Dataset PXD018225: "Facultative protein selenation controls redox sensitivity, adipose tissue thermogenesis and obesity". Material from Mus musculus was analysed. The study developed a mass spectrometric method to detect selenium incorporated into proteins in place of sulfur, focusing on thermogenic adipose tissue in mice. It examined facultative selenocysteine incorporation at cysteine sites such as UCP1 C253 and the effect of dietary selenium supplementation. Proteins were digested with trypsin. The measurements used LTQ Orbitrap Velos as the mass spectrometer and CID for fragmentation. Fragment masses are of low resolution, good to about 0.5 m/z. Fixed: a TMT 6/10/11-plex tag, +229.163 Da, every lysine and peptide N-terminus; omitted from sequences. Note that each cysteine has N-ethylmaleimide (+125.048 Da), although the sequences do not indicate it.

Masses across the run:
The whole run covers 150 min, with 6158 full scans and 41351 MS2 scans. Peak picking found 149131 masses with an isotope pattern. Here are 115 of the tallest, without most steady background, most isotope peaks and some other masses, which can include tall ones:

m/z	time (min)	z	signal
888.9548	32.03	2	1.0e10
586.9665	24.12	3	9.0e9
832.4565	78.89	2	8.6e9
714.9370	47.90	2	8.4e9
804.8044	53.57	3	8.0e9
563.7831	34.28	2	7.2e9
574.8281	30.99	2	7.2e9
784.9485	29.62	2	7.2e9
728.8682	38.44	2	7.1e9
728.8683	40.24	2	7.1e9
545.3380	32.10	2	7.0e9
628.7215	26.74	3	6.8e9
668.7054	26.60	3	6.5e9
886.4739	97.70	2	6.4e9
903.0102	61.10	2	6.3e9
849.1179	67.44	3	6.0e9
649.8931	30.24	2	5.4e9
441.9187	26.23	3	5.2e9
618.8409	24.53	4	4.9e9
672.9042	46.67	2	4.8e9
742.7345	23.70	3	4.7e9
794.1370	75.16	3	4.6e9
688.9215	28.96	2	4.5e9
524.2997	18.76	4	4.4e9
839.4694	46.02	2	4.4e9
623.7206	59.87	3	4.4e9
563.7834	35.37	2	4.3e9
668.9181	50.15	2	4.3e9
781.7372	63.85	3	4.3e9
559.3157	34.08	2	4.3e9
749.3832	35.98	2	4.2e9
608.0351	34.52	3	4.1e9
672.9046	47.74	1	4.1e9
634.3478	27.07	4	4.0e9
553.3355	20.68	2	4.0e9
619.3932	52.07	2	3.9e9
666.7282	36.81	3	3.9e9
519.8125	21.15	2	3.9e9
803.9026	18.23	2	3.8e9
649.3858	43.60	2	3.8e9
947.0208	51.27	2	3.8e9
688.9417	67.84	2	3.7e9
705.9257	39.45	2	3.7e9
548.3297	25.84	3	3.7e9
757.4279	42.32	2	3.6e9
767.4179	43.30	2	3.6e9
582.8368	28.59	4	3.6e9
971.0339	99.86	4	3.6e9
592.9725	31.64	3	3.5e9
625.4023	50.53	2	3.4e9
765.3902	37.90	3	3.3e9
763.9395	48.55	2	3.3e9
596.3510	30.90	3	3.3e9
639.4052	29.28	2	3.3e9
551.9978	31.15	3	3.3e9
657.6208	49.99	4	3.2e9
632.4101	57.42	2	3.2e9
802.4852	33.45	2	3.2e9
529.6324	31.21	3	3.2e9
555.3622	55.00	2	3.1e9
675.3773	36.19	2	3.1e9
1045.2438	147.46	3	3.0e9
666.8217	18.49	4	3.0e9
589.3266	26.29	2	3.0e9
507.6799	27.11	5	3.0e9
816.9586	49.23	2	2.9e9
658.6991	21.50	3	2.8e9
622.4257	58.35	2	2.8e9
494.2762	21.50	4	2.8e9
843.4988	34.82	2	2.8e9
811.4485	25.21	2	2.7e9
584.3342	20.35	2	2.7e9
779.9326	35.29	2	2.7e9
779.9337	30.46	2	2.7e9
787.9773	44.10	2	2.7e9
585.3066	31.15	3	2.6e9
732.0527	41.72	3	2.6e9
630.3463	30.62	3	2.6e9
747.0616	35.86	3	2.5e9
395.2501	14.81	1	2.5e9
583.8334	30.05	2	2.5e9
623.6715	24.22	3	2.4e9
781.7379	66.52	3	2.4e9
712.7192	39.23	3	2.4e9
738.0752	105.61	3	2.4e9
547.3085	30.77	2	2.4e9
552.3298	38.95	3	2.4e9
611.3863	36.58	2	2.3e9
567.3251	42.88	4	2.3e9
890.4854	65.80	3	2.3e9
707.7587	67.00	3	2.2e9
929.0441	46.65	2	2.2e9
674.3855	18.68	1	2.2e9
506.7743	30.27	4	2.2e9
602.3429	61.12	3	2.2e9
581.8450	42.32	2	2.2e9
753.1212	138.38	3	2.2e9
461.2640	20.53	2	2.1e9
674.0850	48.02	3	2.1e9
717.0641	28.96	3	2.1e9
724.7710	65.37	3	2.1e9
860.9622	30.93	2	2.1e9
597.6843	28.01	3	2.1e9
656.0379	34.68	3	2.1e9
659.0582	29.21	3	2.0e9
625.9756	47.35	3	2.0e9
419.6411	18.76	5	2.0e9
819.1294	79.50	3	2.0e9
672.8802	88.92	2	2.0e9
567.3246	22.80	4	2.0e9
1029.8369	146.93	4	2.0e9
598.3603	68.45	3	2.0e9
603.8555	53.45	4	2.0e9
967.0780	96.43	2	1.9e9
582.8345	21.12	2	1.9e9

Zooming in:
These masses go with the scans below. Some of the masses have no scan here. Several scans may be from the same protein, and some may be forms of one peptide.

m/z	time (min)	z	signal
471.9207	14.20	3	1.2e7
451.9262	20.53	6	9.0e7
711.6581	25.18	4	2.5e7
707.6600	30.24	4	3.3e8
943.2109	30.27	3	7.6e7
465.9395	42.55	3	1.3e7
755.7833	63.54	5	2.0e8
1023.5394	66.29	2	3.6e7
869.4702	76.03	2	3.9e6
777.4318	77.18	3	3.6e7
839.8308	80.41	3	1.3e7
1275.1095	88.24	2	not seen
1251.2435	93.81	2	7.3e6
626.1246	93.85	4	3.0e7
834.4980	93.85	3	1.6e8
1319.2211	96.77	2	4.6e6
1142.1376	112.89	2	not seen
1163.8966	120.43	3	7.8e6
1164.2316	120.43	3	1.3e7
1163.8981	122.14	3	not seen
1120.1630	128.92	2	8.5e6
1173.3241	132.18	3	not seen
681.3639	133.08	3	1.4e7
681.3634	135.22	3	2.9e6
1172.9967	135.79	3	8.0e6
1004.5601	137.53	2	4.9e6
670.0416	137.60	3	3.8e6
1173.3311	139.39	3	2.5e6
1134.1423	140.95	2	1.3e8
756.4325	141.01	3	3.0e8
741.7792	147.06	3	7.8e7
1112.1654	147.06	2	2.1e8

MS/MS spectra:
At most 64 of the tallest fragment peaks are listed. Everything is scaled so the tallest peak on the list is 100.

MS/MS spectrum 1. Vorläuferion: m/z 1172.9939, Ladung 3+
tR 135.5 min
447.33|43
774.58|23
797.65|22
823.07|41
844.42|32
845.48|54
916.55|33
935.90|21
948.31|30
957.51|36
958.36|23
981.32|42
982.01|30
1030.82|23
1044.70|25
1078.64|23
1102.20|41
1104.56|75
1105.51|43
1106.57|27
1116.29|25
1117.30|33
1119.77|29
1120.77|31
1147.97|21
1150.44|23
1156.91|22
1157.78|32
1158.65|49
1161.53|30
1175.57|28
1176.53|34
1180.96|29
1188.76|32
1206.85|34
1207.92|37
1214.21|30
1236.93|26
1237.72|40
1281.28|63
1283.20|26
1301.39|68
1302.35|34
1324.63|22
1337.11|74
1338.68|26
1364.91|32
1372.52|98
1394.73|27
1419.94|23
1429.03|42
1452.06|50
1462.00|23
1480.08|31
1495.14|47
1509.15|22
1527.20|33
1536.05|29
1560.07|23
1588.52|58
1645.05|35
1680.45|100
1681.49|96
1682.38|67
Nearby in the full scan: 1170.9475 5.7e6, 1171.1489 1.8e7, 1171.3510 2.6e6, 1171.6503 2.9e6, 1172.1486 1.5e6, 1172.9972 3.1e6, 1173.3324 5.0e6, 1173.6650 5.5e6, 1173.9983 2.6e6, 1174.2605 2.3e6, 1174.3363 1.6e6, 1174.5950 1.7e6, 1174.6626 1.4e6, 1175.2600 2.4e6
Labelled peaks:
| m/z | ion |
|---|---|
| 447.33 | y2 +AK |
| 774.58 | y5 +LTL |
| 845.48 | y6 +A |
| 916.55 | y7 +A |
| 1044.70 | y8 +Q |
| 1157.78 | y9 +I |
| 981.32 | y14++ |
| 1030.82 | y15++ +V |
| 1495.14 | y23++ |
| 844.42 | b5 |
| 957.51 | b6 +I |
| 1104.56 | b7 +F |
| 1175.57 | b8 +A |
| 1116.29 | b16++ |
| 1180.96 | b17++ +E |
| 1236.93 | b18++ +I |
| 1301.39 | b19++ +Q |
| 1372.52 | b21++ +AA |
| 1429.03 | b22++ +L |
| 1536.05 | b24++ +TL |
| 1078.64 | y16-H2O++ |
| 1419.94 | b22-H2O++ |
| 1337.11 | b20++ or y21++ |
| 958.36 | b6 isotope |
| 1105.51 | b7 isotope |
Rank 1: LGESCIFAPANVTSEKEIQAALTLAK
Chance of being right: 0.99
Source protein: 3-hydroxyacyl-CoA dehydrogenase type-2 (Hsd17b10, O08756)

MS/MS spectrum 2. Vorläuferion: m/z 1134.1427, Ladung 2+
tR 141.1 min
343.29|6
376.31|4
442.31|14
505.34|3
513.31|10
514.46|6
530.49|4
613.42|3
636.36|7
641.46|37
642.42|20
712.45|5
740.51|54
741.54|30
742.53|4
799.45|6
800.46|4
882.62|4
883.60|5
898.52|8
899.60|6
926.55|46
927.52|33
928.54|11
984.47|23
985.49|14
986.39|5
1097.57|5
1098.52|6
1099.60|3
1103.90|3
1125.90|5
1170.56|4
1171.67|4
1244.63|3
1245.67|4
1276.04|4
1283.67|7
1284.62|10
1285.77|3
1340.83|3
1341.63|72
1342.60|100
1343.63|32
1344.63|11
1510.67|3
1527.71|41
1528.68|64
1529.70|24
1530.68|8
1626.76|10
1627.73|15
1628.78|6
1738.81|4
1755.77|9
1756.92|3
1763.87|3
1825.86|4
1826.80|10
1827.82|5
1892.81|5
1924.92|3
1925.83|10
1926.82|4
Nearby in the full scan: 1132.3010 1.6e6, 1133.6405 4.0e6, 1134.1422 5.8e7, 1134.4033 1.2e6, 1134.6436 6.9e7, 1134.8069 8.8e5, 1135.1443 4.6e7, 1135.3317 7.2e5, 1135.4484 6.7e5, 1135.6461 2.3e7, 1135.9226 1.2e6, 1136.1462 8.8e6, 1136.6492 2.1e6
Labelled peaks:
| m/z | ion |
|---|---|
| 376.31 | y1 +K |
| 505.34 | y2 +E |
| 636.36 | y3 +M |
| 799.45 | y4 +Y |
| 984.47 | y6 +GQ |
| 1097.57 | y7 +L |
| 1244.63 | y8 +F |
| 1341.63 | y9 +P |
| 1527.71 | y10 +W |
| 1626.76 | y11 +V |
| 1825.86 | y13 +AQ |
| 1924.92 | y14 +V |
| 343.29 | b1 +I |
| 442.31 | b2 +V |
| 513.31 | b3 +A |
| 641.46 | b4 +Q |
| 740.51 | b5 +V |
| 926.55 | b6 +W |
| 1170.56 | b8 +PF |
| 1283.67 | b9 +L |
| 1340.83 | b10 +G |
| 1510.67 | y10-NH3 |
| 613.42 | a4 |
| 712.45 | a5 |
| 898.52 | a6 |
| 642.42 | b4 isotope |
| 741.54 | b5 isotope |
| 800.46 | y4 isotope |
| 985.49 | y6 isotope |
Rank 1: IVAQVWPFLGQYMEK
Chance of being right: 0.99
Source protein: Extended synaptotagmin-1 (Esyt1, Q3U7R1)

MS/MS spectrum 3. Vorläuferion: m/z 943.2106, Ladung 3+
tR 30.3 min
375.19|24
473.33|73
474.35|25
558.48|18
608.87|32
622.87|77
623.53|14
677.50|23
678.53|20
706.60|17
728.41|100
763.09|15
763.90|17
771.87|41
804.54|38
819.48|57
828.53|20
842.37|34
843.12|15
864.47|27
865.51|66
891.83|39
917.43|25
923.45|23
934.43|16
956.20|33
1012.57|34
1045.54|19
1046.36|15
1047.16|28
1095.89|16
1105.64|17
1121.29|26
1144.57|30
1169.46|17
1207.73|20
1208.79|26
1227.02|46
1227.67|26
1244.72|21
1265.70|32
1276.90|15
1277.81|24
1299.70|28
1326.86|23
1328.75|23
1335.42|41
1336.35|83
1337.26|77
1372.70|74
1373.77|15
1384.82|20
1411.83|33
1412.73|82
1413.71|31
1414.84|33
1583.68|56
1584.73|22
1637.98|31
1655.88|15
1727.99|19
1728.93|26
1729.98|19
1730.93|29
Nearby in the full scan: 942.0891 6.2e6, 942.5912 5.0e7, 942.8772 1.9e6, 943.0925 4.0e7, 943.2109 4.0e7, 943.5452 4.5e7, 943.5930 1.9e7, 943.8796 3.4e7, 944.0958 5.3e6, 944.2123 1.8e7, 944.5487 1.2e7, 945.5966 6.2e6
Labelled peaks:
| m/z | ion |
|---|---|
| 375.19 | y3 +VTR |
| 804.54 | y7 |
| 917.43 | y8 +L |
| 1045.54 | y9 +Q |
| 1144.57 | y10 +V |
| 1372.70 | y12 +PM |
| 1583.68 | y14 +PN |
| 1121.29 | y18++ |
| 558.48 | b4++ |
| 1244.72 | b5 +E |
| 622.87 | b5++ |
| 728.41 | b7++ +PN |
| 842.37 | b9++ +PM |
| 891.83 | b10++ +V |
| 956.20 | b11++ +Q |
| 1012.57 | b12++ +L |
| 1105.64 | b14++ +SV |
| 1169.46 | b15++ +Q |
| 1227.02 | b16++ +D |
| 1276.90 | b17++ +V |
| 1047.16 | b13-H2O++ |
| 1046.36 | y9 isotope |
| 1373.77 | y12 isotope |
| 1584.73 | y14 isotope |
Rank 1: KGNKEPNPMVQLSVQDVTR
Chance of being right: 0.99
Source protein: Extended synaptotagmin-1 (Esyt1, Q3U7R1)

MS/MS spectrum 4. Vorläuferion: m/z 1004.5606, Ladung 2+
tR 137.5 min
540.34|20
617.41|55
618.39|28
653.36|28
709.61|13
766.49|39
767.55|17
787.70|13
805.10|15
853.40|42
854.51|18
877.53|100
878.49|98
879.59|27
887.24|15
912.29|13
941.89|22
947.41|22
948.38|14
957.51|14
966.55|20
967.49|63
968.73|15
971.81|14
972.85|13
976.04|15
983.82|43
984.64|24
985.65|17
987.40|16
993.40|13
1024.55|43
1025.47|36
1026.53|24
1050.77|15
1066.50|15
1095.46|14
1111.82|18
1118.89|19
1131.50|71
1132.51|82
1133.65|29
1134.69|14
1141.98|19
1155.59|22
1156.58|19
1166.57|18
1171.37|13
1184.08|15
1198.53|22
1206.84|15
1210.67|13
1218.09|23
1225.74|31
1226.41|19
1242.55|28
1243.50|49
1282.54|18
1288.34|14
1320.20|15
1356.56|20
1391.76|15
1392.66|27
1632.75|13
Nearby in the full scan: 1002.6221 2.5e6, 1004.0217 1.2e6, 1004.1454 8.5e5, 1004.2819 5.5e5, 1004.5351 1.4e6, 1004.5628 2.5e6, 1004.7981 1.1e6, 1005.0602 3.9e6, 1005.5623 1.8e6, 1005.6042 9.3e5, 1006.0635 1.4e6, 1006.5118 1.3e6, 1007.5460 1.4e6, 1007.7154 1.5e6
Labelled peaks:
| m/z | ion |
|---|---|
| 617.41 | y4 |
| 877.53 | y6 +PY |
| 1024.55 | y7 +F |
| 1155.59 | y8 +M |
| 1242.55 | y9 +S |
| 540.34 | b2 +FY |
| 653.36 | b3 +L |
| 766.49 | b4 +L |
| 853.40 | b5 +S |
| 1131.50 | b7 +MF |
| 1391.76 | b9 +PY |
| 1632.75 | b12 +PSG |
| 966.55 | b6-H2O |
| 1210.67 | b8-H2O |
| 618.39 | y4 isotope |
| 767.55 | b4 isotope |
| 854.51 | b5 isotope |
| 1156.58 | y8 isotope |
Rank 1: FYLLSMFPYPSGK
Chance of being right: 0.99
Source protein: Probable leucine--tRNA ligase, mitochondrial (Lars2, Q8VDC0)

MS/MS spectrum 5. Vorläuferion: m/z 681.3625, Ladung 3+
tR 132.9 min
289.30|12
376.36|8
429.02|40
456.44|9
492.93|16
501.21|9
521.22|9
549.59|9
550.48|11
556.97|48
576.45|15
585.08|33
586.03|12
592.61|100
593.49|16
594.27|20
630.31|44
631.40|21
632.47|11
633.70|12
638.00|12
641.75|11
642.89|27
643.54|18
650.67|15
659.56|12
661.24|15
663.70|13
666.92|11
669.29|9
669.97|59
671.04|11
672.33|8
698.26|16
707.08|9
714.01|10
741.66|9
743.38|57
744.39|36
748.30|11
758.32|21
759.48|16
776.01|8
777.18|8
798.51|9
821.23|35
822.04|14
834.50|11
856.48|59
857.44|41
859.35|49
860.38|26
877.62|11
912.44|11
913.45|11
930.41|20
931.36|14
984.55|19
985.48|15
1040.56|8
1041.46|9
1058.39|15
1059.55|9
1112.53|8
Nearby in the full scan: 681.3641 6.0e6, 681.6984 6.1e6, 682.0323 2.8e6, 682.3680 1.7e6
Labelled peaks:
| m/z | ion |
|---|---|
| 758.32 | y5 |
| 859.35 | y6 +T |
| 930.41 | y7 +A |
| 1058.39 | y8 +Q |
| 594.27 | y9++ +Q |
| 743.38 | b4 |
| 856.48 | b5 +I |
| 984.55 | b6 +Q |
| 1112.53 | b7 +Q |
| 556.97 | b7++ |
| 592.61 | b8++ +A |
| 642.89 | b9++ +T |
| 821.23 | b11++ +QC |
| 877.62 | b12++ +L |
| 1041.46 | y8-NH3 |
| 630.31 | y4 or b3 |
| 707.08 | y11++ or b10++ |
| 857.44 | b5 isotope |
| 860.38 | y6 isotope |
| 931.36 | y7 isotope |
| 985.48 | b6 isotope |
| 1059.55 | y8 isotope |
Rank 1: WDVLIQQATQCLNR
Chance of being right: 0.99
Source protein: Heterogeneous nuclear ribonucleoprotein U-like protein 1 (Hnrnpul1, Q8VDM6)

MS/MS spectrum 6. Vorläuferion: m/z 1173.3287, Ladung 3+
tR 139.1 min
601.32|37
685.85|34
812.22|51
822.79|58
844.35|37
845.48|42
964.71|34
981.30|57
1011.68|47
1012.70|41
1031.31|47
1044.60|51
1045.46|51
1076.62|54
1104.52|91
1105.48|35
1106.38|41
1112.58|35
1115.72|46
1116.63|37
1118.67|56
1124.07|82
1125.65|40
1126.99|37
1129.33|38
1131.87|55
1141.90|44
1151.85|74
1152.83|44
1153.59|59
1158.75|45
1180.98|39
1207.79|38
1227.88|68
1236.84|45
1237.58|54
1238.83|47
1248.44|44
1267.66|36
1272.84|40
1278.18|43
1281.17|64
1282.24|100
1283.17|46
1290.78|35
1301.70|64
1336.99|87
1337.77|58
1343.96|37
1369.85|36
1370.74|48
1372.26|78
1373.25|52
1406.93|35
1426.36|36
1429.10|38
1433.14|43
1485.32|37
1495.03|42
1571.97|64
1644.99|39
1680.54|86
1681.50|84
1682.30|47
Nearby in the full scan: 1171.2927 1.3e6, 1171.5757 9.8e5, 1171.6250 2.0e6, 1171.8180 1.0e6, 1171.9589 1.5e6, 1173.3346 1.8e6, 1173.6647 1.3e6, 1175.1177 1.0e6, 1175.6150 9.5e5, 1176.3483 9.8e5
Relative to scan 1, the neutral mass is about 1.00 Da heavier. Recurring here: scan 1's b5, b7, b17++, b19++, y6, y8 and y14++.
Labelled peaks:
| m/z | ion |
|---|---|
| 845.48 | y6 |
| 1044.60 | y8 +QA |
| 981.30 | y14++ |
| 1124.07 | y17++ +AN(+0.98)V |
| 1207.79 | y19++ +AP |
| 1281.17 | y20++ +F |
| 844.35 | b5 |
| 1104.52 | b7 +IF |
| 1180.98 | b17++ |
| 1237.58 | b18++ +I |
| 1301.70 | b19++ +Q |
| 1571.97 | b25++ |
| 1105.48 | b7 isotope |
Rank 1: LGESCIFAPAN(+0.98)VTSEKEIQAALTLAK
Chance of being right: 0.50
Alternatives: LGESCIFAPANVTSEKEIQ(+0.98)AALTLAK, probability 0.35; other, probability 0.15
The site of the modification is ambiguous.
Source protein: 3-hydroxyacyl-CoA dehydrogenase type-2 (Hsd17b10, O08756)

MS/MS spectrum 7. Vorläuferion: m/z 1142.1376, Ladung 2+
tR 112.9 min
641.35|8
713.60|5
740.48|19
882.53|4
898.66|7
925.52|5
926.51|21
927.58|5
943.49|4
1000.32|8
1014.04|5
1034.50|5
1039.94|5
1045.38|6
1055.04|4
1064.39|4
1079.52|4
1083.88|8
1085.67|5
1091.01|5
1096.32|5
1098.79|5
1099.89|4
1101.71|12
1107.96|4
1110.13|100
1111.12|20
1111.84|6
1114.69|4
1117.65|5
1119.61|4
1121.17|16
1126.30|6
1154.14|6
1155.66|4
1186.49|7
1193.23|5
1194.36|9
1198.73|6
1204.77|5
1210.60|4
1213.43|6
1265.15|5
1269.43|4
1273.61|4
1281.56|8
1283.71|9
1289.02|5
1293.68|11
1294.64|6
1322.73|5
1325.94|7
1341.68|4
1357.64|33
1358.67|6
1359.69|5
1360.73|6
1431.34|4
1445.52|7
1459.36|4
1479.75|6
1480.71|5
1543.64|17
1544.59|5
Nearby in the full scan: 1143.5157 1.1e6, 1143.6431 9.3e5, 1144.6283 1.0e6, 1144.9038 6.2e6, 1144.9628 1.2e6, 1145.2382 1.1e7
Against scan 2, the neutral mass is about 15.99 Da heavier. The peaks in common include that scan's b4, b5, b6 and b9. Moved by the same mass: that scan's y6 to 1000.32, y9 to 1357.64, y10 to 1543.64.
Labelled peaks:
| m/z | ion |
|---|---|
| 943.49 | y5 |
| 1000.32 | y6 +G |
| 1357.64 | y9 +PFL |
| 1543.64 | y10 +W |
| 641.35 | b4 |
| 740.48 | b5 +V |
| 926.51 | b6 +W |
| 1283.71 | b9 +PFL |
| 1322.73 | b10-H2O |
| 927.58 | b6 isotope |
| 1358.67 | y9 isotope |
| 1544.59 | y10 isotope |
Rank 1: IVAQVWPFLGQYM(+15.99)EK
Chance of being right: 0.90
Source protein: Extended synaptotagmin-1 (Esyt1, Q3U7R1)

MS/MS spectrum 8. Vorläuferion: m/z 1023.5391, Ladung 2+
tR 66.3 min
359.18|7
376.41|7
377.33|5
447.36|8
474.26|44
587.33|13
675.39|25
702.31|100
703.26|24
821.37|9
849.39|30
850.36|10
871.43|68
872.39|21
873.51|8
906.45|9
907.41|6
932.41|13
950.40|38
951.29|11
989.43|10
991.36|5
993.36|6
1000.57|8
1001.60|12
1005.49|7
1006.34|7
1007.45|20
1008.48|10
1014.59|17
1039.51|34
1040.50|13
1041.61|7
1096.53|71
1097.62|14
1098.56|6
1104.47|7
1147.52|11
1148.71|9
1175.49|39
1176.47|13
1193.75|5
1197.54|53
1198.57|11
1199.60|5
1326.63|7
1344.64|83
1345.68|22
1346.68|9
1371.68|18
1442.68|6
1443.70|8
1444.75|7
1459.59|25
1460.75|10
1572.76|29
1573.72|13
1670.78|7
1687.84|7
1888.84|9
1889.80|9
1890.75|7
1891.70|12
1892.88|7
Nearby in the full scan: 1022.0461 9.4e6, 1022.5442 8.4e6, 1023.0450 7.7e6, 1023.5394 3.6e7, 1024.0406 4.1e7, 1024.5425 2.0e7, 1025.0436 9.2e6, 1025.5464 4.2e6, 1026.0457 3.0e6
Labelled peaks:
| m/z | ion |
|---|---|
| 376.41 | y1 +K |
| 447.36 | y2 +A |
| 675.39 | y3 +C |
| 871.43 | y5 +PV |
| 1039.51 | y7 +PA |
| 1096.53 | y8 +G |
| 1197.54 | y9 +T |
| 1344.64 | y10 +F |
| 1459.59 | y11 +D |
| 1572.76 | y12 +I |
| 1687.84 | y13 +D |
| 474.26 | b2 +ED |
| 587.33 | b3 +I |
| 702.31 | b4 +D |
| 849.39 | b5 +F |
| 950.40 | b6 +T |
| 1007.45 | b7 +G |
| 1104.47 | b8 +P |
| 1175.49 | b9 +A |
| 1371.68 | b11 +PV |
| 1326.63 | y10-H2O |
| 1442.68 | y11-NH3 |
| 932.41 | b6-H2O |
| 989.43 | b7-H2O |
| 821.37 | a5 |
| 1147.52 | a9 |
| 1014.59 | p-H2O++ |
| 703.26 | b4 isotope |
| 850.36 | b5 isotope |
| 872.39 | y5 isotope |
| 951.29 | b6 isotope |
| 1008.48 | b7 isotope |
| 1040.50 | y7 isotope |
| 1097.62 | y8 isotope |
| 1176.47 | b9 isotope |
| 1198.57 | y9 isotope |
| 1345.68 | y10 isotope |
| 1460.75 | y11 isotope |
| 1573.72 | y12 isotope |
Rank 1: EDIDFTGPAPVCAK
Chance of being right: 0.99
Source protein: Probable leucine--tRNA ligase, mitochondrial (Lars2, Q8VDC0)

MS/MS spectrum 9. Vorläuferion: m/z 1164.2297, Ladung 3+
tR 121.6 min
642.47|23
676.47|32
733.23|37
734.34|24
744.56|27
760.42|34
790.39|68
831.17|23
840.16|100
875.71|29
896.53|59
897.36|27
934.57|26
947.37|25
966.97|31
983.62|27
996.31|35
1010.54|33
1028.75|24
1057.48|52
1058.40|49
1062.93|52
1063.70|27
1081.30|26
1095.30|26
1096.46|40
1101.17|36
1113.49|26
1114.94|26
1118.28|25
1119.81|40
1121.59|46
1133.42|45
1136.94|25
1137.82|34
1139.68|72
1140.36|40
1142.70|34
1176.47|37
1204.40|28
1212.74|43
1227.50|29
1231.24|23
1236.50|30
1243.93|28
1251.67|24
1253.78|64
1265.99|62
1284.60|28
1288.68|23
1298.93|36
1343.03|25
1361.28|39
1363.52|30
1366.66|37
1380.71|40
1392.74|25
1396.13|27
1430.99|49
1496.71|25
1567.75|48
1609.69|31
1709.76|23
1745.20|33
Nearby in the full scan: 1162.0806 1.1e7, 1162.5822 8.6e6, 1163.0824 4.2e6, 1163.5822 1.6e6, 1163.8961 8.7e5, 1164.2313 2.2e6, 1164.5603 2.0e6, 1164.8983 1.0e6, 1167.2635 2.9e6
Labelled peaks:
| m/z | ion |
|---|---|
| 676.47 | y4 |
| 733.23 | y5 +G |
| 896.53 | y6 +Y |
| 1139.68 | y8 +NE |
| 1366.66 | y10 +QV |
| 1609.69 | y12 +NE |
| 947.37 | y15++ +VLA |
| 642.47 | b4 |
| 1057.48 | b7 +NWD |
| 1253.78 | b9 +PV |
| 1496.71 | b11 +DQ |
| 1062.93 | b17++ |
| 1176.47 | b19++ +QV |
| 1288.68 | b21-H2O++ |
| 897.36 | y6 isotope |
Rank 1: EALVNWDPVDQTVLANEQVNEYGCSWR with an M+1 precursor
Chance of being right: 0.85
Alternatives: other, probability 0.15
Source protein: Probable leucine--tRNA ligase, mitochondrial (Lars2, Q8VDC0)

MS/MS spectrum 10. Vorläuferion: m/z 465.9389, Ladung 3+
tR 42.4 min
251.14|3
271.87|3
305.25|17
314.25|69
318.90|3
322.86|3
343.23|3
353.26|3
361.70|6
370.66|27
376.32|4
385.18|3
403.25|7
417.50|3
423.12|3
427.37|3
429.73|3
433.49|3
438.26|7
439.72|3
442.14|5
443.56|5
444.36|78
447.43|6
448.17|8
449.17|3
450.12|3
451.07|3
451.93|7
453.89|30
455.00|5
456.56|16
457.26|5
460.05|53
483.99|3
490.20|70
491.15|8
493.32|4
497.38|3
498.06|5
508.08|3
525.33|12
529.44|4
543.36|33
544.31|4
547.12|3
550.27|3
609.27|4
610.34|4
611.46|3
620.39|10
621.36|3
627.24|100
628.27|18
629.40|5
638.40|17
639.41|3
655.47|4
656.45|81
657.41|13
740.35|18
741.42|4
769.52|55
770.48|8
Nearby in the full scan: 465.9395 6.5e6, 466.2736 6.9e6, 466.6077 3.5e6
Labelled peaks:
| m/z | ion |
|---|---|
| 403.25 | y2 +CR |
| 490.20 | y3 +S |
| 627.24 | y4 +H |
| 314.25 | y4++ |
| 740.35 | y5 +I |
| 370.66 | y5++ |
| 343.23 | b1 +L |
| 543.36 | b3 +IS |
| 656.45 | b4 +I |
| 769.52 | b5 +I |
| 453.89 | b6++ +H |
| 305.25 | y4-H2O++ |
| 525.33 | b3-H2O |
| 638.40 | b4-H2O |
| 460.05 | p-H2O+++ |
| 491.15 | y3 isotope |
| 544.31 | b3 isotope |
| 628.27 | y4 isotope |
| 639.41 | b4-H2O isotope |
| 657.41 | b4 isotope |
| 741.42 | y5 isotope |
| 770.48 | b5 isotope |
Rank 1: LISIIHSCR
Chance of being right: 0.99
Source protein: Extended synaptotagmin-1 (Esyt1, Q3U7R1)

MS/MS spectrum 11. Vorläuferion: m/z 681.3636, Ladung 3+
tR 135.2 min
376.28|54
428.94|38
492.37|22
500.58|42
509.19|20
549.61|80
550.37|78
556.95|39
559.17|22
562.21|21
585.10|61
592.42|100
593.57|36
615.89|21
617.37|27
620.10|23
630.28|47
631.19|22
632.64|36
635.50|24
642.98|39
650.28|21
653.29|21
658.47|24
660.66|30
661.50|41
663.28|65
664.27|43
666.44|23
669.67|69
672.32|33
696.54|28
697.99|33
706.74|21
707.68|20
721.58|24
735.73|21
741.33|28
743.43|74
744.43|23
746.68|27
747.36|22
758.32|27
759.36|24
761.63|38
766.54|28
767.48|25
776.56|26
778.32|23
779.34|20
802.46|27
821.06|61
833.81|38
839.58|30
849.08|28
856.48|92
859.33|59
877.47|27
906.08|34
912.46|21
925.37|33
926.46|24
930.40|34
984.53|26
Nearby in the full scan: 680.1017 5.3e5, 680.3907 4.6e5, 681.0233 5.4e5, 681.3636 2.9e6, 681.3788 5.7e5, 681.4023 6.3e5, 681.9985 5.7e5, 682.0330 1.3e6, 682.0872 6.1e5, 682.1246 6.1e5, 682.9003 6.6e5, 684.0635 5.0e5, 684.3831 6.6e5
The same precursor as scan 5, but 2 min later. Recurring here: scan 5's b7++, b8++, b9++, b11++, b12++, y5, y6 and y7.
Labelled peaks:
| m/z | ion |
|---|---|
| 758.32 | y5 |
| 859.33 | y6 +T |
| 930.40 | y7 +A |
| 650.28 | y10++ +IQQ |
| 743.43 | b4 |
| 856.48 | b5 +I |
| 984.53 | b6 +Q |
| 556.95 | b7++ +Q |
| 592.42 | b8++ +A |
| 642.98 | b9++ +T |
| 821.06 | b11++ +QC |
| 877.47 | b12++ +L |
| 741.33 | y5-NH3 |
| 630.28 | y4 or b3 |
| 706.74 | y11++ or b10++ |
| 744.43 | b4 isotope |
Rank 1: WDVLIQQATQCLNR
Chance of being right: 0.99
Source protein: Heterogeneous nuclear ribonucleoprotein U-like protein 1 (Hnrnpul1, Q8VDM6)

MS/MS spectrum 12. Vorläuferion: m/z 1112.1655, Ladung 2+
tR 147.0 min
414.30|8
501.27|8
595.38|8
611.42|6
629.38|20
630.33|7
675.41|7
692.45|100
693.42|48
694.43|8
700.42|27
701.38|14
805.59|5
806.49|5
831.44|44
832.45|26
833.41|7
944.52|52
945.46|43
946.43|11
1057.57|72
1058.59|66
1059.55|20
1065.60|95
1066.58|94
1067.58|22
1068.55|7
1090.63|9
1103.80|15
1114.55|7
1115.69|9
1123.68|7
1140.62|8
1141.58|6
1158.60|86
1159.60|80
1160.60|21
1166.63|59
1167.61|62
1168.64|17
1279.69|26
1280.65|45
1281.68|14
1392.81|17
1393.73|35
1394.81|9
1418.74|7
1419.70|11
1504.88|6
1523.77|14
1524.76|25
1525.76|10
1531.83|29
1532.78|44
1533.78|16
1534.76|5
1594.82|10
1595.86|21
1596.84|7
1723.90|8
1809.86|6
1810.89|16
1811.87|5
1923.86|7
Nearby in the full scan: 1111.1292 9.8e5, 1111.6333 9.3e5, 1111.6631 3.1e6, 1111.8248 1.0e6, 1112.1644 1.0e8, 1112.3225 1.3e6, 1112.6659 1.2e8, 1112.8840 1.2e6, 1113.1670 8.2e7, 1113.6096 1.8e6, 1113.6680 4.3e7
Labelled peaks:
| m/z | ion |
|---|---|
| 595.38 | y5 |
| 692.45 | y6 +P |
| 805.59 | y7 +L |
| 1065.60 | y9 +PY |
| 1166.63 | y10 +T |
| 1279.69 | y11 +L |
| 1392.81 | y12 +L |
| 1523.77 | y13 +M |
| 1594.82 | y14 +A |
| 1809.86 | y16 +SQ |
| 414.30 | b2 +AL |
| 501.27 | b3 +S |
| 629.38 | b4 +Q |
| 700.42 | b5 +A |
| 831.44 | b6 +M |
| 944.52 | b7 +L |
| 1057.57 | b8 +L |
| 1158.60 | b9 +T |
| 1418.74 | b11 +PY |
| 1531.83 | b12 +L |
| 675.41 | y6-NH3 |
| 611.42 | b4-H2O |
| 1140.62 | b9-H2O |
| 630.33 | b4 isotope |
| 693.42 | y6 isotope |
| 701.38 | b5 isotope |
| 832.45 | b6 isotope |
Rank 1: ALSQAMLLTPYLPPPLLR
Chance of being right: 0.99
Source protein: LETM1 domain-containing protein 1 (Letmd1, Q924L1)

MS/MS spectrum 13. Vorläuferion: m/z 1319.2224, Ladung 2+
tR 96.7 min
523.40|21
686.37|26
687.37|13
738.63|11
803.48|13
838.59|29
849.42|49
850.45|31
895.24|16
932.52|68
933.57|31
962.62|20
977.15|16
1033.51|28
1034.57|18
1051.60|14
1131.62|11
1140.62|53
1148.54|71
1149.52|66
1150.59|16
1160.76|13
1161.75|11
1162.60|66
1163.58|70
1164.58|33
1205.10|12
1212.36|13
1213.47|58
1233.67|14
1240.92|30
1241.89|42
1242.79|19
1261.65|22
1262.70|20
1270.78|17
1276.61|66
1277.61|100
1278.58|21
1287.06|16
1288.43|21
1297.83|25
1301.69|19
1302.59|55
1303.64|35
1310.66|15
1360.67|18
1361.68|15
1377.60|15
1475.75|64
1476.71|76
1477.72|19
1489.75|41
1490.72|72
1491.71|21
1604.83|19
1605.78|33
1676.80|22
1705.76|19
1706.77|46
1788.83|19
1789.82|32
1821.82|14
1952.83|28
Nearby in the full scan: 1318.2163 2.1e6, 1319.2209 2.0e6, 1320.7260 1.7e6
Labelled peaks:
| m/z | ion |
|---|---|
| 523.40 | y2 +FK |
| 686.37 | y3 +Y |
| 849.42 | y4 +Y |
| 962.62 | y5 +I |
| 1162.60 | y7 +EA |
| 1277.61 | y8 +D |
| 1489.75 | y10 +IV |
| 1705.76 | y12 +TD |
| 932.52 | b4 |
| 1148.54 | b6 +TD |
| 1261.65 | b7 +I |
| 1360.67 | b8 +V |
| 1475.75 | b9 +D |
| 838.59 | b11++ +EA |
| 1788.83 | b12 +I |
| 1233.67 | a7 |
| 1033.51 | y6 or b5 |
| 1131.62 | b6-NH3 or b15++ |
| 1604.83 | y11 or b10 |
| 687.37 | y3 isotope |
| 850.45 | y4 isotope |
| 933.57 | b4 isotope |
| 1262.70 | b7 isotope |
| 1278.58 | y8 isotope |
| 1361.68 | b8 isotope |
Rank 1: ETKDTDIVDEAIYYFK
Chance of being right: 0.99
Source protein: Actin-related protein 2/3 complex subunit 3 (Arpc3, Q9JM76)

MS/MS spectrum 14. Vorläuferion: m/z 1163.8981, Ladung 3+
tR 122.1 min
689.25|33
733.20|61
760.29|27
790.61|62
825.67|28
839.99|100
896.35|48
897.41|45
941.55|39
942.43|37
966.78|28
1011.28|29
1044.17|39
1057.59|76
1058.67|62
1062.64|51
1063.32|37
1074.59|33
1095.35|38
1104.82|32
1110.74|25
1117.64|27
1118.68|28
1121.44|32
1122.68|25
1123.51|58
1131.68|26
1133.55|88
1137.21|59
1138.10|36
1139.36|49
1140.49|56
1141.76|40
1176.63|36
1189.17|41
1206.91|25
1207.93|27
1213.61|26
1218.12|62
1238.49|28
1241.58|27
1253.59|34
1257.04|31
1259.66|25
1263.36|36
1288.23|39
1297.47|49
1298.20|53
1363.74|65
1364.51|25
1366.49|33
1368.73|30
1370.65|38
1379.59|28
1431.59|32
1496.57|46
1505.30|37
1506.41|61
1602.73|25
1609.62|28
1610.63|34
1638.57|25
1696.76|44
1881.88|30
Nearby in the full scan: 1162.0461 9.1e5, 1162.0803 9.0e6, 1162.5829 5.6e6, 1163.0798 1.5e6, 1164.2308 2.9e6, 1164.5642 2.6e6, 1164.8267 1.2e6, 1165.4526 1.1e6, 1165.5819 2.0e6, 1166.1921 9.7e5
Labelled peaks:
| m/z | ion |
|---|---|
| 733.20 | y5 |
| 896.35 | y6 +Y |
| 1139.36 | y8 +NE |
| 1238.49 | y9 +V |
| 1366.49 | y10 +Q |
| 1609.62 | y12 +NE |
| 1118.68 | y18++ |
| 1057.59 | b7 |
| 1253.59 | b9 +PV |
| 1368.73 | b10 +D |
| 1496.57 | b11 +Q |
| 1696.76 | b13 +TV |
| 1062.64 | b17++ |
| 1297.47 | b21++ |
| 1379.59 | b22++ +Y |
| 1207.93 | y20-H2O++ |
| 1117.64 | b18-H2O++ |
| 1058.67 | b7 isotope |
| 1610.63 | y12 isotope |
Rank 1: EALVNWDPVDQTVLANEQVNEYGCSWR
Chance of being right: 0.90
Source protein: Probable leucine--tRNA ligase, mitochondrial (Lars2, Q8VDC0)

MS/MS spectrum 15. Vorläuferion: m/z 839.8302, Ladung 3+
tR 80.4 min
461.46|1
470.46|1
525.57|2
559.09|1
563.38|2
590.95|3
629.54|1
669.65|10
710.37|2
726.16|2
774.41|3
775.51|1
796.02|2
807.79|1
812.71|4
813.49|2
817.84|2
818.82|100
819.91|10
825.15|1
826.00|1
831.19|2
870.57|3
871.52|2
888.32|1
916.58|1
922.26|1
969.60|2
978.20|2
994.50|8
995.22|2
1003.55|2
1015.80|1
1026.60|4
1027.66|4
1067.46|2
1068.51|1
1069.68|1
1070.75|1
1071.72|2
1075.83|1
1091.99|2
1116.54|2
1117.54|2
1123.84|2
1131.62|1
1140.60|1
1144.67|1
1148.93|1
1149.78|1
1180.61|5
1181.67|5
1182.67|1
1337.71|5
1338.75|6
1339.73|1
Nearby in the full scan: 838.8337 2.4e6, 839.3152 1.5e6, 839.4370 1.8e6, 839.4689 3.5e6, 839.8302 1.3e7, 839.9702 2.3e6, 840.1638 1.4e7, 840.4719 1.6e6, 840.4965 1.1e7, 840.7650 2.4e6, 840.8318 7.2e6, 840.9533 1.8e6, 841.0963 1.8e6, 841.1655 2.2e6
Labelled peaks:
| m/z | ion |
|---|---|
| 870.57 | y6 |
| 969.60 | y7 +V |
| 1026.60 | y8 +G |
| 1337.71 | y11 +PTL |
| 669.65 | y11++ |
| 726.16 | y12++ +L |
| 1180.61 | b8 |
| 871.52 | y6 isotope |
| 1181.67 | b8 isotope |
Rank 1: M(+15.99)SVFQTQLPTLGVGALKPR
Chance of being right: 0.99
Source protein: Protein transport protein Sec24A (Sec24a, Q3U2P1)

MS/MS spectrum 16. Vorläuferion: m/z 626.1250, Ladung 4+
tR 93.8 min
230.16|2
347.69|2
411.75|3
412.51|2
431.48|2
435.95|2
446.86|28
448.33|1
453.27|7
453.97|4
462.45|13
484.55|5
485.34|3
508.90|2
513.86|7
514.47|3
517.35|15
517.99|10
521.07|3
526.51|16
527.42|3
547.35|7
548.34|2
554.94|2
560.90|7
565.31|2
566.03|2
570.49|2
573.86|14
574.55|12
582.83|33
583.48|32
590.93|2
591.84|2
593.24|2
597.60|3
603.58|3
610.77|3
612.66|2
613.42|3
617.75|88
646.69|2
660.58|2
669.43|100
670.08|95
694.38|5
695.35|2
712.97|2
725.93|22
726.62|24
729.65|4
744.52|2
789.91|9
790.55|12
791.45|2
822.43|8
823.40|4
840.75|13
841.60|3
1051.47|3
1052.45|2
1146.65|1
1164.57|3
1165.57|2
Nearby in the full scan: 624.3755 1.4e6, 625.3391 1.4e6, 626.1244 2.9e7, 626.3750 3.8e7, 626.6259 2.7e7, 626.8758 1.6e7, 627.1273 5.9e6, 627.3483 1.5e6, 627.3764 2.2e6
Against scan 15, the neutral mass is about 16.00 Da lighter. The peaks in common include scan 15's y11++ and y12++. Moved by the same mass: scan 15's b8 to 1164.57.
Labelled peaks:
| m/z | ion |
|---|---|
| 435.95 | y6++ |
| 513.86 | y8++ +GV |
| 570.49 | y9++ +L |
| 669.43 | y11++ +PT |
| 446.86 | y11+++ |
| 725.93 | y12++ +L |
| 789.91 | y13++ +Q |
| 840.75 | y14++ +T |
| 547.35 | b3 +MSV |
| 694.38 | b4 +F |
| 822.43 | b5 +Q |
| 462.45 | b6++ +T |
| 1051.47 | b7 +Q |
| 526.51 | b7++ |
| 1164.57 | b8 +L |
| 582.83 | b8++ |
| 548.34 | b3 isotope |
| 695.35 | b4 isotope |
| 823.40 | b5 isotope |
| 1052.45 | b7 isotope |
| 1165.57 | b8 isotope |
Rank 1: MSVFQTQLPTLGVGALKPR
Chance of being right: 0.99
Source protein: Protein transport protein Sec24A (Sec24a, Q3U2P1)

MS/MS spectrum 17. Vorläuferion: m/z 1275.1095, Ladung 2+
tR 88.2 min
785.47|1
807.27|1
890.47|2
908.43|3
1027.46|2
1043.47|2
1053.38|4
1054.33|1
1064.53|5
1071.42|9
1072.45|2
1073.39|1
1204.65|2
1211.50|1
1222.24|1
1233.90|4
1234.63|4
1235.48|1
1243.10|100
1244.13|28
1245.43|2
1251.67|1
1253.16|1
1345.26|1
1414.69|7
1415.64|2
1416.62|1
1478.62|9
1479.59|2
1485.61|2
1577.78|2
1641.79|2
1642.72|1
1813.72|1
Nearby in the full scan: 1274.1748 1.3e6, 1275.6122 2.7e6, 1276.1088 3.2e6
Labelled peaks:
| m/z | ion |
|---|---|
| 1064.53 | y9 |
| 1478.62 | y13 |
| 908.43 | b5 |
| 1071.42 | b6 +Y |
| 890.47 | b5-H2O |
| 1053.38 | b6-H2O |
| 1054.33 | b6-H2O isotope |
| 1072.45 | b6 isotope |
| 1479.59 | y13 isotope |
Rank 1: DCFSTYPLGFSQLQASQM(+15.99)R
Chance of being right: 0.90
Source protein: LETM1 domain-containing protein 1 (Letmd1, Q924L1)

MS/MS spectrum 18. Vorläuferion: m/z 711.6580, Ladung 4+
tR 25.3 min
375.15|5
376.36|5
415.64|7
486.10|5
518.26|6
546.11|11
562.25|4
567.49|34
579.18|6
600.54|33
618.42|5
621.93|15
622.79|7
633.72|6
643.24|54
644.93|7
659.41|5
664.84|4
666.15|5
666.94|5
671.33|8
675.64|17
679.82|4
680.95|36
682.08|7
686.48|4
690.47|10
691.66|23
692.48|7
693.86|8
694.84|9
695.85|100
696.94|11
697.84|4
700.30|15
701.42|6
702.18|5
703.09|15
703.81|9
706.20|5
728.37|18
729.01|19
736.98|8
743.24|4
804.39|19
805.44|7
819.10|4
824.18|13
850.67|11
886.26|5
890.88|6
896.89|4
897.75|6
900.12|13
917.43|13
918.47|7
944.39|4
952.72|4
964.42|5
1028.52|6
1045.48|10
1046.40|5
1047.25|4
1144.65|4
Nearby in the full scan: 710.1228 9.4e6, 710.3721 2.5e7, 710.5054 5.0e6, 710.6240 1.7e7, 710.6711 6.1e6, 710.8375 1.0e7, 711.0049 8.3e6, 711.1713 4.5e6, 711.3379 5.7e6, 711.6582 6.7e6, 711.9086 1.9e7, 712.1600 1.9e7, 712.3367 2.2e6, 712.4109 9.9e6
Relative to scan 3, this peptide measures about 15.99 Da heavier. The peaks in common include that scan's y3, y7, y8, y9 and y10. Moved by the same mass, divided by the ion's charge: that scan's b9++ to 850.67, b10++ to 900.12.
Labelled peaks:
| m/z | ion |
|---|---|
| 375.15 | y3 +VTR |
| 804.39 | y7 |
| 917.43 | y8 +L |
| 1045.48 | y9 +Q |
| 1144.65 | y10 +V |
| 694.84 | y12++ +PM(+15.99) |
| 850.67 | b9++ |
| 567.49 | b9+++ |
| 900.12 | b10++ +V |
| 600.54 | b10+++ |
| 643.24 | b11+++ +Q |
| 680.95 | b12+++ +L |
| 824.18 | b16+++ |
| 700.30 | y6-NH3 |
| 728.37 | b7++ or y17-H2O+++ |
| 701.42 | y6-NH3 isotope |
| 805.44 | y7 isotope |
| 918.47 | y8 isotope |
| 1046.40 | y9 isotope |
Rank 1: KGNKEPNPM(+15.99)VQLSVQDVTR
Chance of being right: 0.99
Source protein: Extended synaptotagmin-1 (Esyt1, Q3U7R1)

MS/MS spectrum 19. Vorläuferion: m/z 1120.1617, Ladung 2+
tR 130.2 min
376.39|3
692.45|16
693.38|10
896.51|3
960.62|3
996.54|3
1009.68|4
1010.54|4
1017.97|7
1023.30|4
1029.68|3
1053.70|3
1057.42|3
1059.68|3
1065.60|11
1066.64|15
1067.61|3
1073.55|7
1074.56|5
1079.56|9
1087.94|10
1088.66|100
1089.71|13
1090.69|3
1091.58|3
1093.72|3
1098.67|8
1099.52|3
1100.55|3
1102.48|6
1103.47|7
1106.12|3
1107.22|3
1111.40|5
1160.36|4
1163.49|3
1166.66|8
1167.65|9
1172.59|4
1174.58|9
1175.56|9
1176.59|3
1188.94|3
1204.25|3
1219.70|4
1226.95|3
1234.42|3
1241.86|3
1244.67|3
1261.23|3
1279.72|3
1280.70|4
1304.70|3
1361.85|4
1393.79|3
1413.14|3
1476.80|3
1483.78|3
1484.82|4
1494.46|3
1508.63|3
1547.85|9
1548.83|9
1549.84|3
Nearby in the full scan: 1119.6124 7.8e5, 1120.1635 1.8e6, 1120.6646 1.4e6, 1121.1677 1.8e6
Compared with scan 12, the neutral mass is about 15.99 Da heavier. The peaks in common include that scan's y6, y9, y10 and y11. Shifted by that mass: scan 12's b7 to 960.62, b8 to 1073.55, b9 to 1174.58, b12 to 1547.85.
Labelled peaks:
| m/z | ion |
|---|---|
| 692.45 | y6 |
| 1065.60 | y9 +PYL |
| 1166.66 | y10 +T |
| 1279.72 | y11 +L |
| 960.62 | b7 |
| 1073.55 | b8 +L |
| 1174.58 | b9 +T |
| 1547.85 | b12 +PYL |
| 1074.56 | b8 isotope |
| 1548.83 | b12 isotope |
Rank 1: ALSQAM(+15.99)LLTPYLPPPLLR
Chance of being right: 0.60
Alternatives: other, probability 0.40
Source protein: LETM1 domain-containing protein 1 (Letmd1, Q924L1), if the peptide is right

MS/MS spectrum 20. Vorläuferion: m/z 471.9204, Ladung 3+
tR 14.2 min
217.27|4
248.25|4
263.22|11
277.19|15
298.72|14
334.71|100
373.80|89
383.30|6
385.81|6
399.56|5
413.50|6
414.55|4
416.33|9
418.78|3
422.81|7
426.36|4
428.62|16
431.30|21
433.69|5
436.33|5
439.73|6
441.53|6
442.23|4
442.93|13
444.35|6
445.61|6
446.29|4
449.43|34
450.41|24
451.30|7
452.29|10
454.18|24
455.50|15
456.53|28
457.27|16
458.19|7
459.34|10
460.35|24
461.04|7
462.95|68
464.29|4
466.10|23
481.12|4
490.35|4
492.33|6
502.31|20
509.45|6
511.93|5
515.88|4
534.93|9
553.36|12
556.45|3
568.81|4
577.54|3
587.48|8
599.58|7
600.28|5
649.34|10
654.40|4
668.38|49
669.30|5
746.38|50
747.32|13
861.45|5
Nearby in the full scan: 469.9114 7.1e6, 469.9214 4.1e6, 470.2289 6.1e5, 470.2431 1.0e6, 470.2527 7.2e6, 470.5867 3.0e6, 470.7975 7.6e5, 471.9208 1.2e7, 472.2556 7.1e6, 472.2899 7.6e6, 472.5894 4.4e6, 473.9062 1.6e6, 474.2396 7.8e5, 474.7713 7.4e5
Labelled peaks:
| m/z | ion |
|---|---|
| 431.30 | y3 +QQR |
| 502.31 | y4 +A |
| 649.34 | y5 +F |
| 746.38 | y6 +P |
| 373.80 | y6++ |
| 861.45 | y7 +D |
| 416.33 | b2 +VS |
| 553.36 | b3 +H |
| 277.19 | b3++ |
| 668.38 | b4 +D |
| 334.71 | b4++ |
| 383.30 | b5++ +P |
| 492.33 | b7++ +FA |
| 556.45 | b8++ +Q |
| 466.10 | p-H2O+++ |
| 669.30 | b4 isotope |
| 747.32 | y6 isotope |
Rank 1: VSHDPFAQQR
Chance of being right: 0.99
Source protein: Receptor-interacting serine/threonine-protein kinase 1 (Ripk1, Q60855)

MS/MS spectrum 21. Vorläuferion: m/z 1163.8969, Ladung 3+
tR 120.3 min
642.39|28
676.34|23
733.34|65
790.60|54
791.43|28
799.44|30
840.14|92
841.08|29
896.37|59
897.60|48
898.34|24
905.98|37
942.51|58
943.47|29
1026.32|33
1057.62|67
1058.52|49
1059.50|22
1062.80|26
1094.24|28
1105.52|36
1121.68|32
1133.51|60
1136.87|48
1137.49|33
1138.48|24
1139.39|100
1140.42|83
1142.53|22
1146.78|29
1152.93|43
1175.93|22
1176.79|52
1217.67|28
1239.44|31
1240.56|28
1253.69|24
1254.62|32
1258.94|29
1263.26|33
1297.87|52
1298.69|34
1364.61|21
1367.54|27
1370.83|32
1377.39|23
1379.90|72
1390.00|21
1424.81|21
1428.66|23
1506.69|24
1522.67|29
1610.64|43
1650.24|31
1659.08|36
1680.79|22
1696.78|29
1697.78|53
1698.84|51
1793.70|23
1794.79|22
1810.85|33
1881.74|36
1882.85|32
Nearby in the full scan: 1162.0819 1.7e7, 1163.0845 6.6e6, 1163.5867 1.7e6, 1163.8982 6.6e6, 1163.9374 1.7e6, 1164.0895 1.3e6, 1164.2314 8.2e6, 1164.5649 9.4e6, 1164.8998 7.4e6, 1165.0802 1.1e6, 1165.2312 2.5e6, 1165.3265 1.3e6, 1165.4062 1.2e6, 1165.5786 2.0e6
Same precursor as scan 14, but 2 min earlier. Shared peaks include that scan's b7, b9, b13, b17++, b21++, y5, y6 and y8.
Labelled peaks:
| m/z | ion |
|---|---|
| 676.34 | y4 |
| 733.34 | y5 +G |
| 896.37 | y6 +Y |
| 1139.39 | y8 +NE |
| 1680.79 | y13 |
| 1793.70 | y14 +L |
| 1367.54 | y22++ |
| 1424.81 | y23++ +N |
| 642.39 | b4 |
| 942.51 | b6 +NW |
| 1057.62 | b7 +D |
| 1253.69 | b9 +PV |
| 1696.78 | b13 |
| 905.98 | b14++ +L |
| 1062.80 | b17++ +ANE |
| 1175.93 | b19++ +QV |
| 1297.87 | b21++ +NE |
| 943.47 | b6 isotope |
| 1058.52 | b7 isotope |
| 1140.42 | y8 isotope |
| 1794.79 | y14 isotope |
Rank 1: EALVNWDPVDQTVLANEQVNEYGCSWR
Chance of being right: 0.90
Source protein: Probable leucine--tRNA ligase, mitochondrial (Lars2, Q8VDC0)

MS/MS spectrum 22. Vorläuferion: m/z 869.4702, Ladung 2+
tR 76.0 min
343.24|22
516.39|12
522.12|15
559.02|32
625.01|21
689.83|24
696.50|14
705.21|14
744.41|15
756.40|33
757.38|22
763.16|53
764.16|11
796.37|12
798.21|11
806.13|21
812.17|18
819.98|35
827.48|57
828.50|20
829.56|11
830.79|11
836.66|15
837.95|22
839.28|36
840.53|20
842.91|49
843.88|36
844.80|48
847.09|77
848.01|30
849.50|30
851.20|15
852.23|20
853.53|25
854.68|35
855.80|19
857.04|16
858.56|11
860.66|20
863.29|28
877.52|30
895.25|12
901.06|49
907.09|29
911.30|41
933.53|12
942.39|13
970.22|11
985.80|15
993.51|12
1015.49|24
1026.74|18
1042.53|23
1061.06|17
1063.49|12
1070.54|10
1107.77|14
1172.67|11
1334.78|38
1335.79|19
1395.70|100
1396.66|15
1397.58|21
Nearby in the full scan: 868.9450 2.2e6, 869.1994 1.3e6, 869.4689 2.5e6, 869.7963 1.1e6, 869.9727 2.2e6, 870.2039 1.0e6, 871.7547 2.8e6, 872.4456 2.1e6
Labelled peaks:
| m/z | ion |
|---|---|
| 696.50 | y6 |
| 827.48 | y7 +M |
| 942.39 | y8 +D |
| 1070.54 | y9 +Q |
| 1395.70 | y11 +PC |
| 343.24 | b1 +I |
| 796.37 | b4 +PCQ |
| 911.30 | b5 +D |
| 1042.53 | b6 +M |
| 860.66 | p-H2O++ |
| 828.50 | y7 isotope |
| 1396.66 | y11 isotope |
Rank 1: IPCQDMPPTLIR
Chance of being right: 0.90
Source protein: V-type proton ATPase subunit a (Tcirg1, Q91W06)

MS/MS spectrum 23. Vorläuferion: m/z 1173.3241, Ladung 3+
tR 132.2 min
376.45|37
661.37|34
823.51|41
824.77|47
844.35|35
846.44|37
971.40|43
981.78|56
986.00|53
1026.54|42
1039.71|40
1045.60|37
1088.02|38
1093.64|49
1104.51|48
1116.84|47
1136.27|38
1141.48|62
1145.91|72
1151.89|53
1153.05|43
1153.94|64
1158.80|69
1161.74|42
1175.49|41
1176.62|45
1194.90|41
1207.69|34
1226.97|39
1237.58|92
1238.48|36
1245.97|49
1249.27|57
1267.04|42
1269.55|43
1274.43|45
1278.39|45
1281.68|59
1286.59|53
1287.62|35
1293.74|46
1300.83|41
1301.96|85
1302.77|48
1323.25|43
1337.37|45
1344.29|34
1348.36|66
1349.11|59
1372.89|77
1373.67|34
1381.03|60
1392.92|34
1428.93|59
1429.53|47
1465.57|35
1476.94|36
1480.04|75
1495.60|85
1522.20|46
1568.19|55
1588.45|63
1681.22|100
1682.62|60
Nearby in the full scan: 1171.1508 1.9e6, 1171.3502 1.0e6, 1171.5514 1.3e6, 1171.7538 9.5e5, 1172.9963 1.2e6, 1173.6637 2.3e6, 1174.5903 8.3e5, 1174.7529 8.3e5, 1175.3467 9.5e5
Relative to scan 1, this peptide measures about 0.99 Da heavier. Recurring here: that scan's b5, b7, b8, b21++, y14++ and y23++.
Labelled peaks:
| m/z | ion |
|---|---|
| 376.45 | y1 +K |
| 661.37 | y4 +TLA |
| 1045.60 | y8 |
| 1158.80 | y9 +I |
| 981.78 | y14++ |
| 1088.02 | y16++ +NV |
| 1207.69 | y19++ +APA |
| 1281.68 | y20++ +F |
| 1495.60 | y23++ +SCI |
| 1588.45 | y25++ +GE |
| 844.35 | b5 |
| 1104.51 | b7 +IF |
| 1175.49 | b8 +A |
| 1237.58 | b18++ |
| 1301.96 | b19++ +Q(+0.98) |
| 1337.37 | b20++ +A |
| 1372.89 | b21++ +A |
| 1429.53 | b22++ +L |
| 1480.04 | b23++ +T |
Rank 1: LGESCIFAPANVTSEKEIQ(+0.98)AALTLAK
Chance of being right: 0.85
Alternatives: other, probability 0.15
Source protein: 3-hydroxyacyl-CoA dehydrogenase type-2 (Hsd17b10, O08756)

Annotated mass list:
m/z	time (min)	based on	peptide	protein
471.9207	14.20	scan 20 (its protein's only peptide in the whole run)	VSHDPFAQQR	Ripk1 (rests on one peptide)
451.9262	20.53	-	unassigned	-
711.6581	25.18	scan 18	KGNKEPNPM(+15.99)VQLSVQDVTR	Esyt1
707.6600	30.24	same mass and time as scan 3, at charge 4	KGNKEPNPMVQLSVQDVTR	Esyt1
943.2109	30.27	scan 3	KGNKEPNPMVQLSVQDVTR	Esyt1
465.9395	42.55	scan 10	LISIIHSCR	Esyt1
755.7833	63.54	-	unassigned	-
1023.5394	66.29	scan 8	EDIDFTGPAPVCAK	Lars2
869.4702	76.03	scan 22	IPCQDMPPTLIR	Tcirg1
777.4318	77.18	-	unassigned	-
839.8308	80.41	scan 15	M(+15.99)SVFQTQLPTLGVGALKPR	Sec24a
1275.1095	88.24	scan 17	DCFSTYPLGFSQLQASQM(+15.99)R	Letmd1
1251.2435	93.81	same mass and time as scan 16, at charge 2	MSVFQTQLPTLGVGALKPR	Sec24a
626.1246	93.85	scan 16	MSVFQTQLPTLGVGALKPR	Sec24a
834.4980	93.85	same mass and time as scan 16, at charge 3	MSVFQTQLPTLGVGALKPR	Sec24a
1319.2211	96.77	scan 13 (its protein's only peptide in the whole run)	ETKDTDIVDEAIYYFK	Arpc3 (rests on one peptide)
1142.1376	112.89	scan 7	IVAQVWPFLGQYM(+15.99)EK	Esyt1
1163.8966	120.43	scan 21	EALVNWDPVDQTVLANEQVNEYGCSWR	Lars2
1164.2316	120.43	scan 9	EALVNWDPVDQTVLANEQVNEYGCSWR with an M+1 precursor	Lars2
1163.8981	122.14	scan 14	EALVNWDPVDQTVLANEQVNEYGCSWR	Lars2
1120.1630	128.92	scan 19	ALSQAM(+15.99)LLTPYLPPPLLR (uncertain)	Letmd1, if the peptide is right
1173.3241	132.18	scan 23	LGESCIFAPANVTSEKEIQ(+0.98)AALTLAK	Hsd17b10
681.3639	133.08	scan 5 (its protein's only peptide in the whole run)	WDVLIQQATQCLNR	Hnrnpul1 (rests on one peptide)
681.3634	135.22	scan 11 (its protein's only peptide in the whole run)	WDVLIQQATQCLNR	Hnrnpul1 (rests on one peptide)
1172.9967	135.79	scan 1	LGESCIFAPANVTSEKEIQAALTLAK	Hsd17b10
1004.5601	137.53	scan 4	FYLLSMFPYPSGK	Lars2
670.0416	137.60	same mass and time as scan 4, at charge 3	FYLLSMFPYPSGK	Lars2
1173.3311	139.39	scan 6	LGESCIFAPAN(+0.98)VTSEKEIQAALTLAK (site uncertain)	Hsd17b10
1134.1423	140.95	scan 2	IVAQVWPFLGQYMEK	Esyt1
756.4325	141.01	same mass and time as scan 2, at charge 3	IVAQVWPFLGQYMEK	Esyt1
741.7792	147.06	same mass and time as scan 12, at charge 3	ALSQAMLLTPYLPPPLLR	Letmd1
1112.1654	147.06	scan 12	ALSQAMLLTPYLPPPLLR	Letmd1

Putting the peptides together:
- Scans 2, 3, 7, 10 and 18: 3 peptides of Extended synaptotagmin-1 (Esyt1, Q3U7R1). These scans cover residues 135-149, 484-502 and 976-984 of its 1092 residues.
- Scans 4, 8, 9, 14 and 21: 3 peptides of Probable leucine--tRNA ligase, mitochondrial (Lars2, Q8VDC0). These scans cover residues 83-95, 201-227 and 614-627 of its 902 residues.
- Scans 12 and 17: 2 peptides of LETM1 domain-containing protein 1 (Letmd1, Q924L1). These scans cover residues 237-273 of its 360 residues. Scan 19 may belong here too.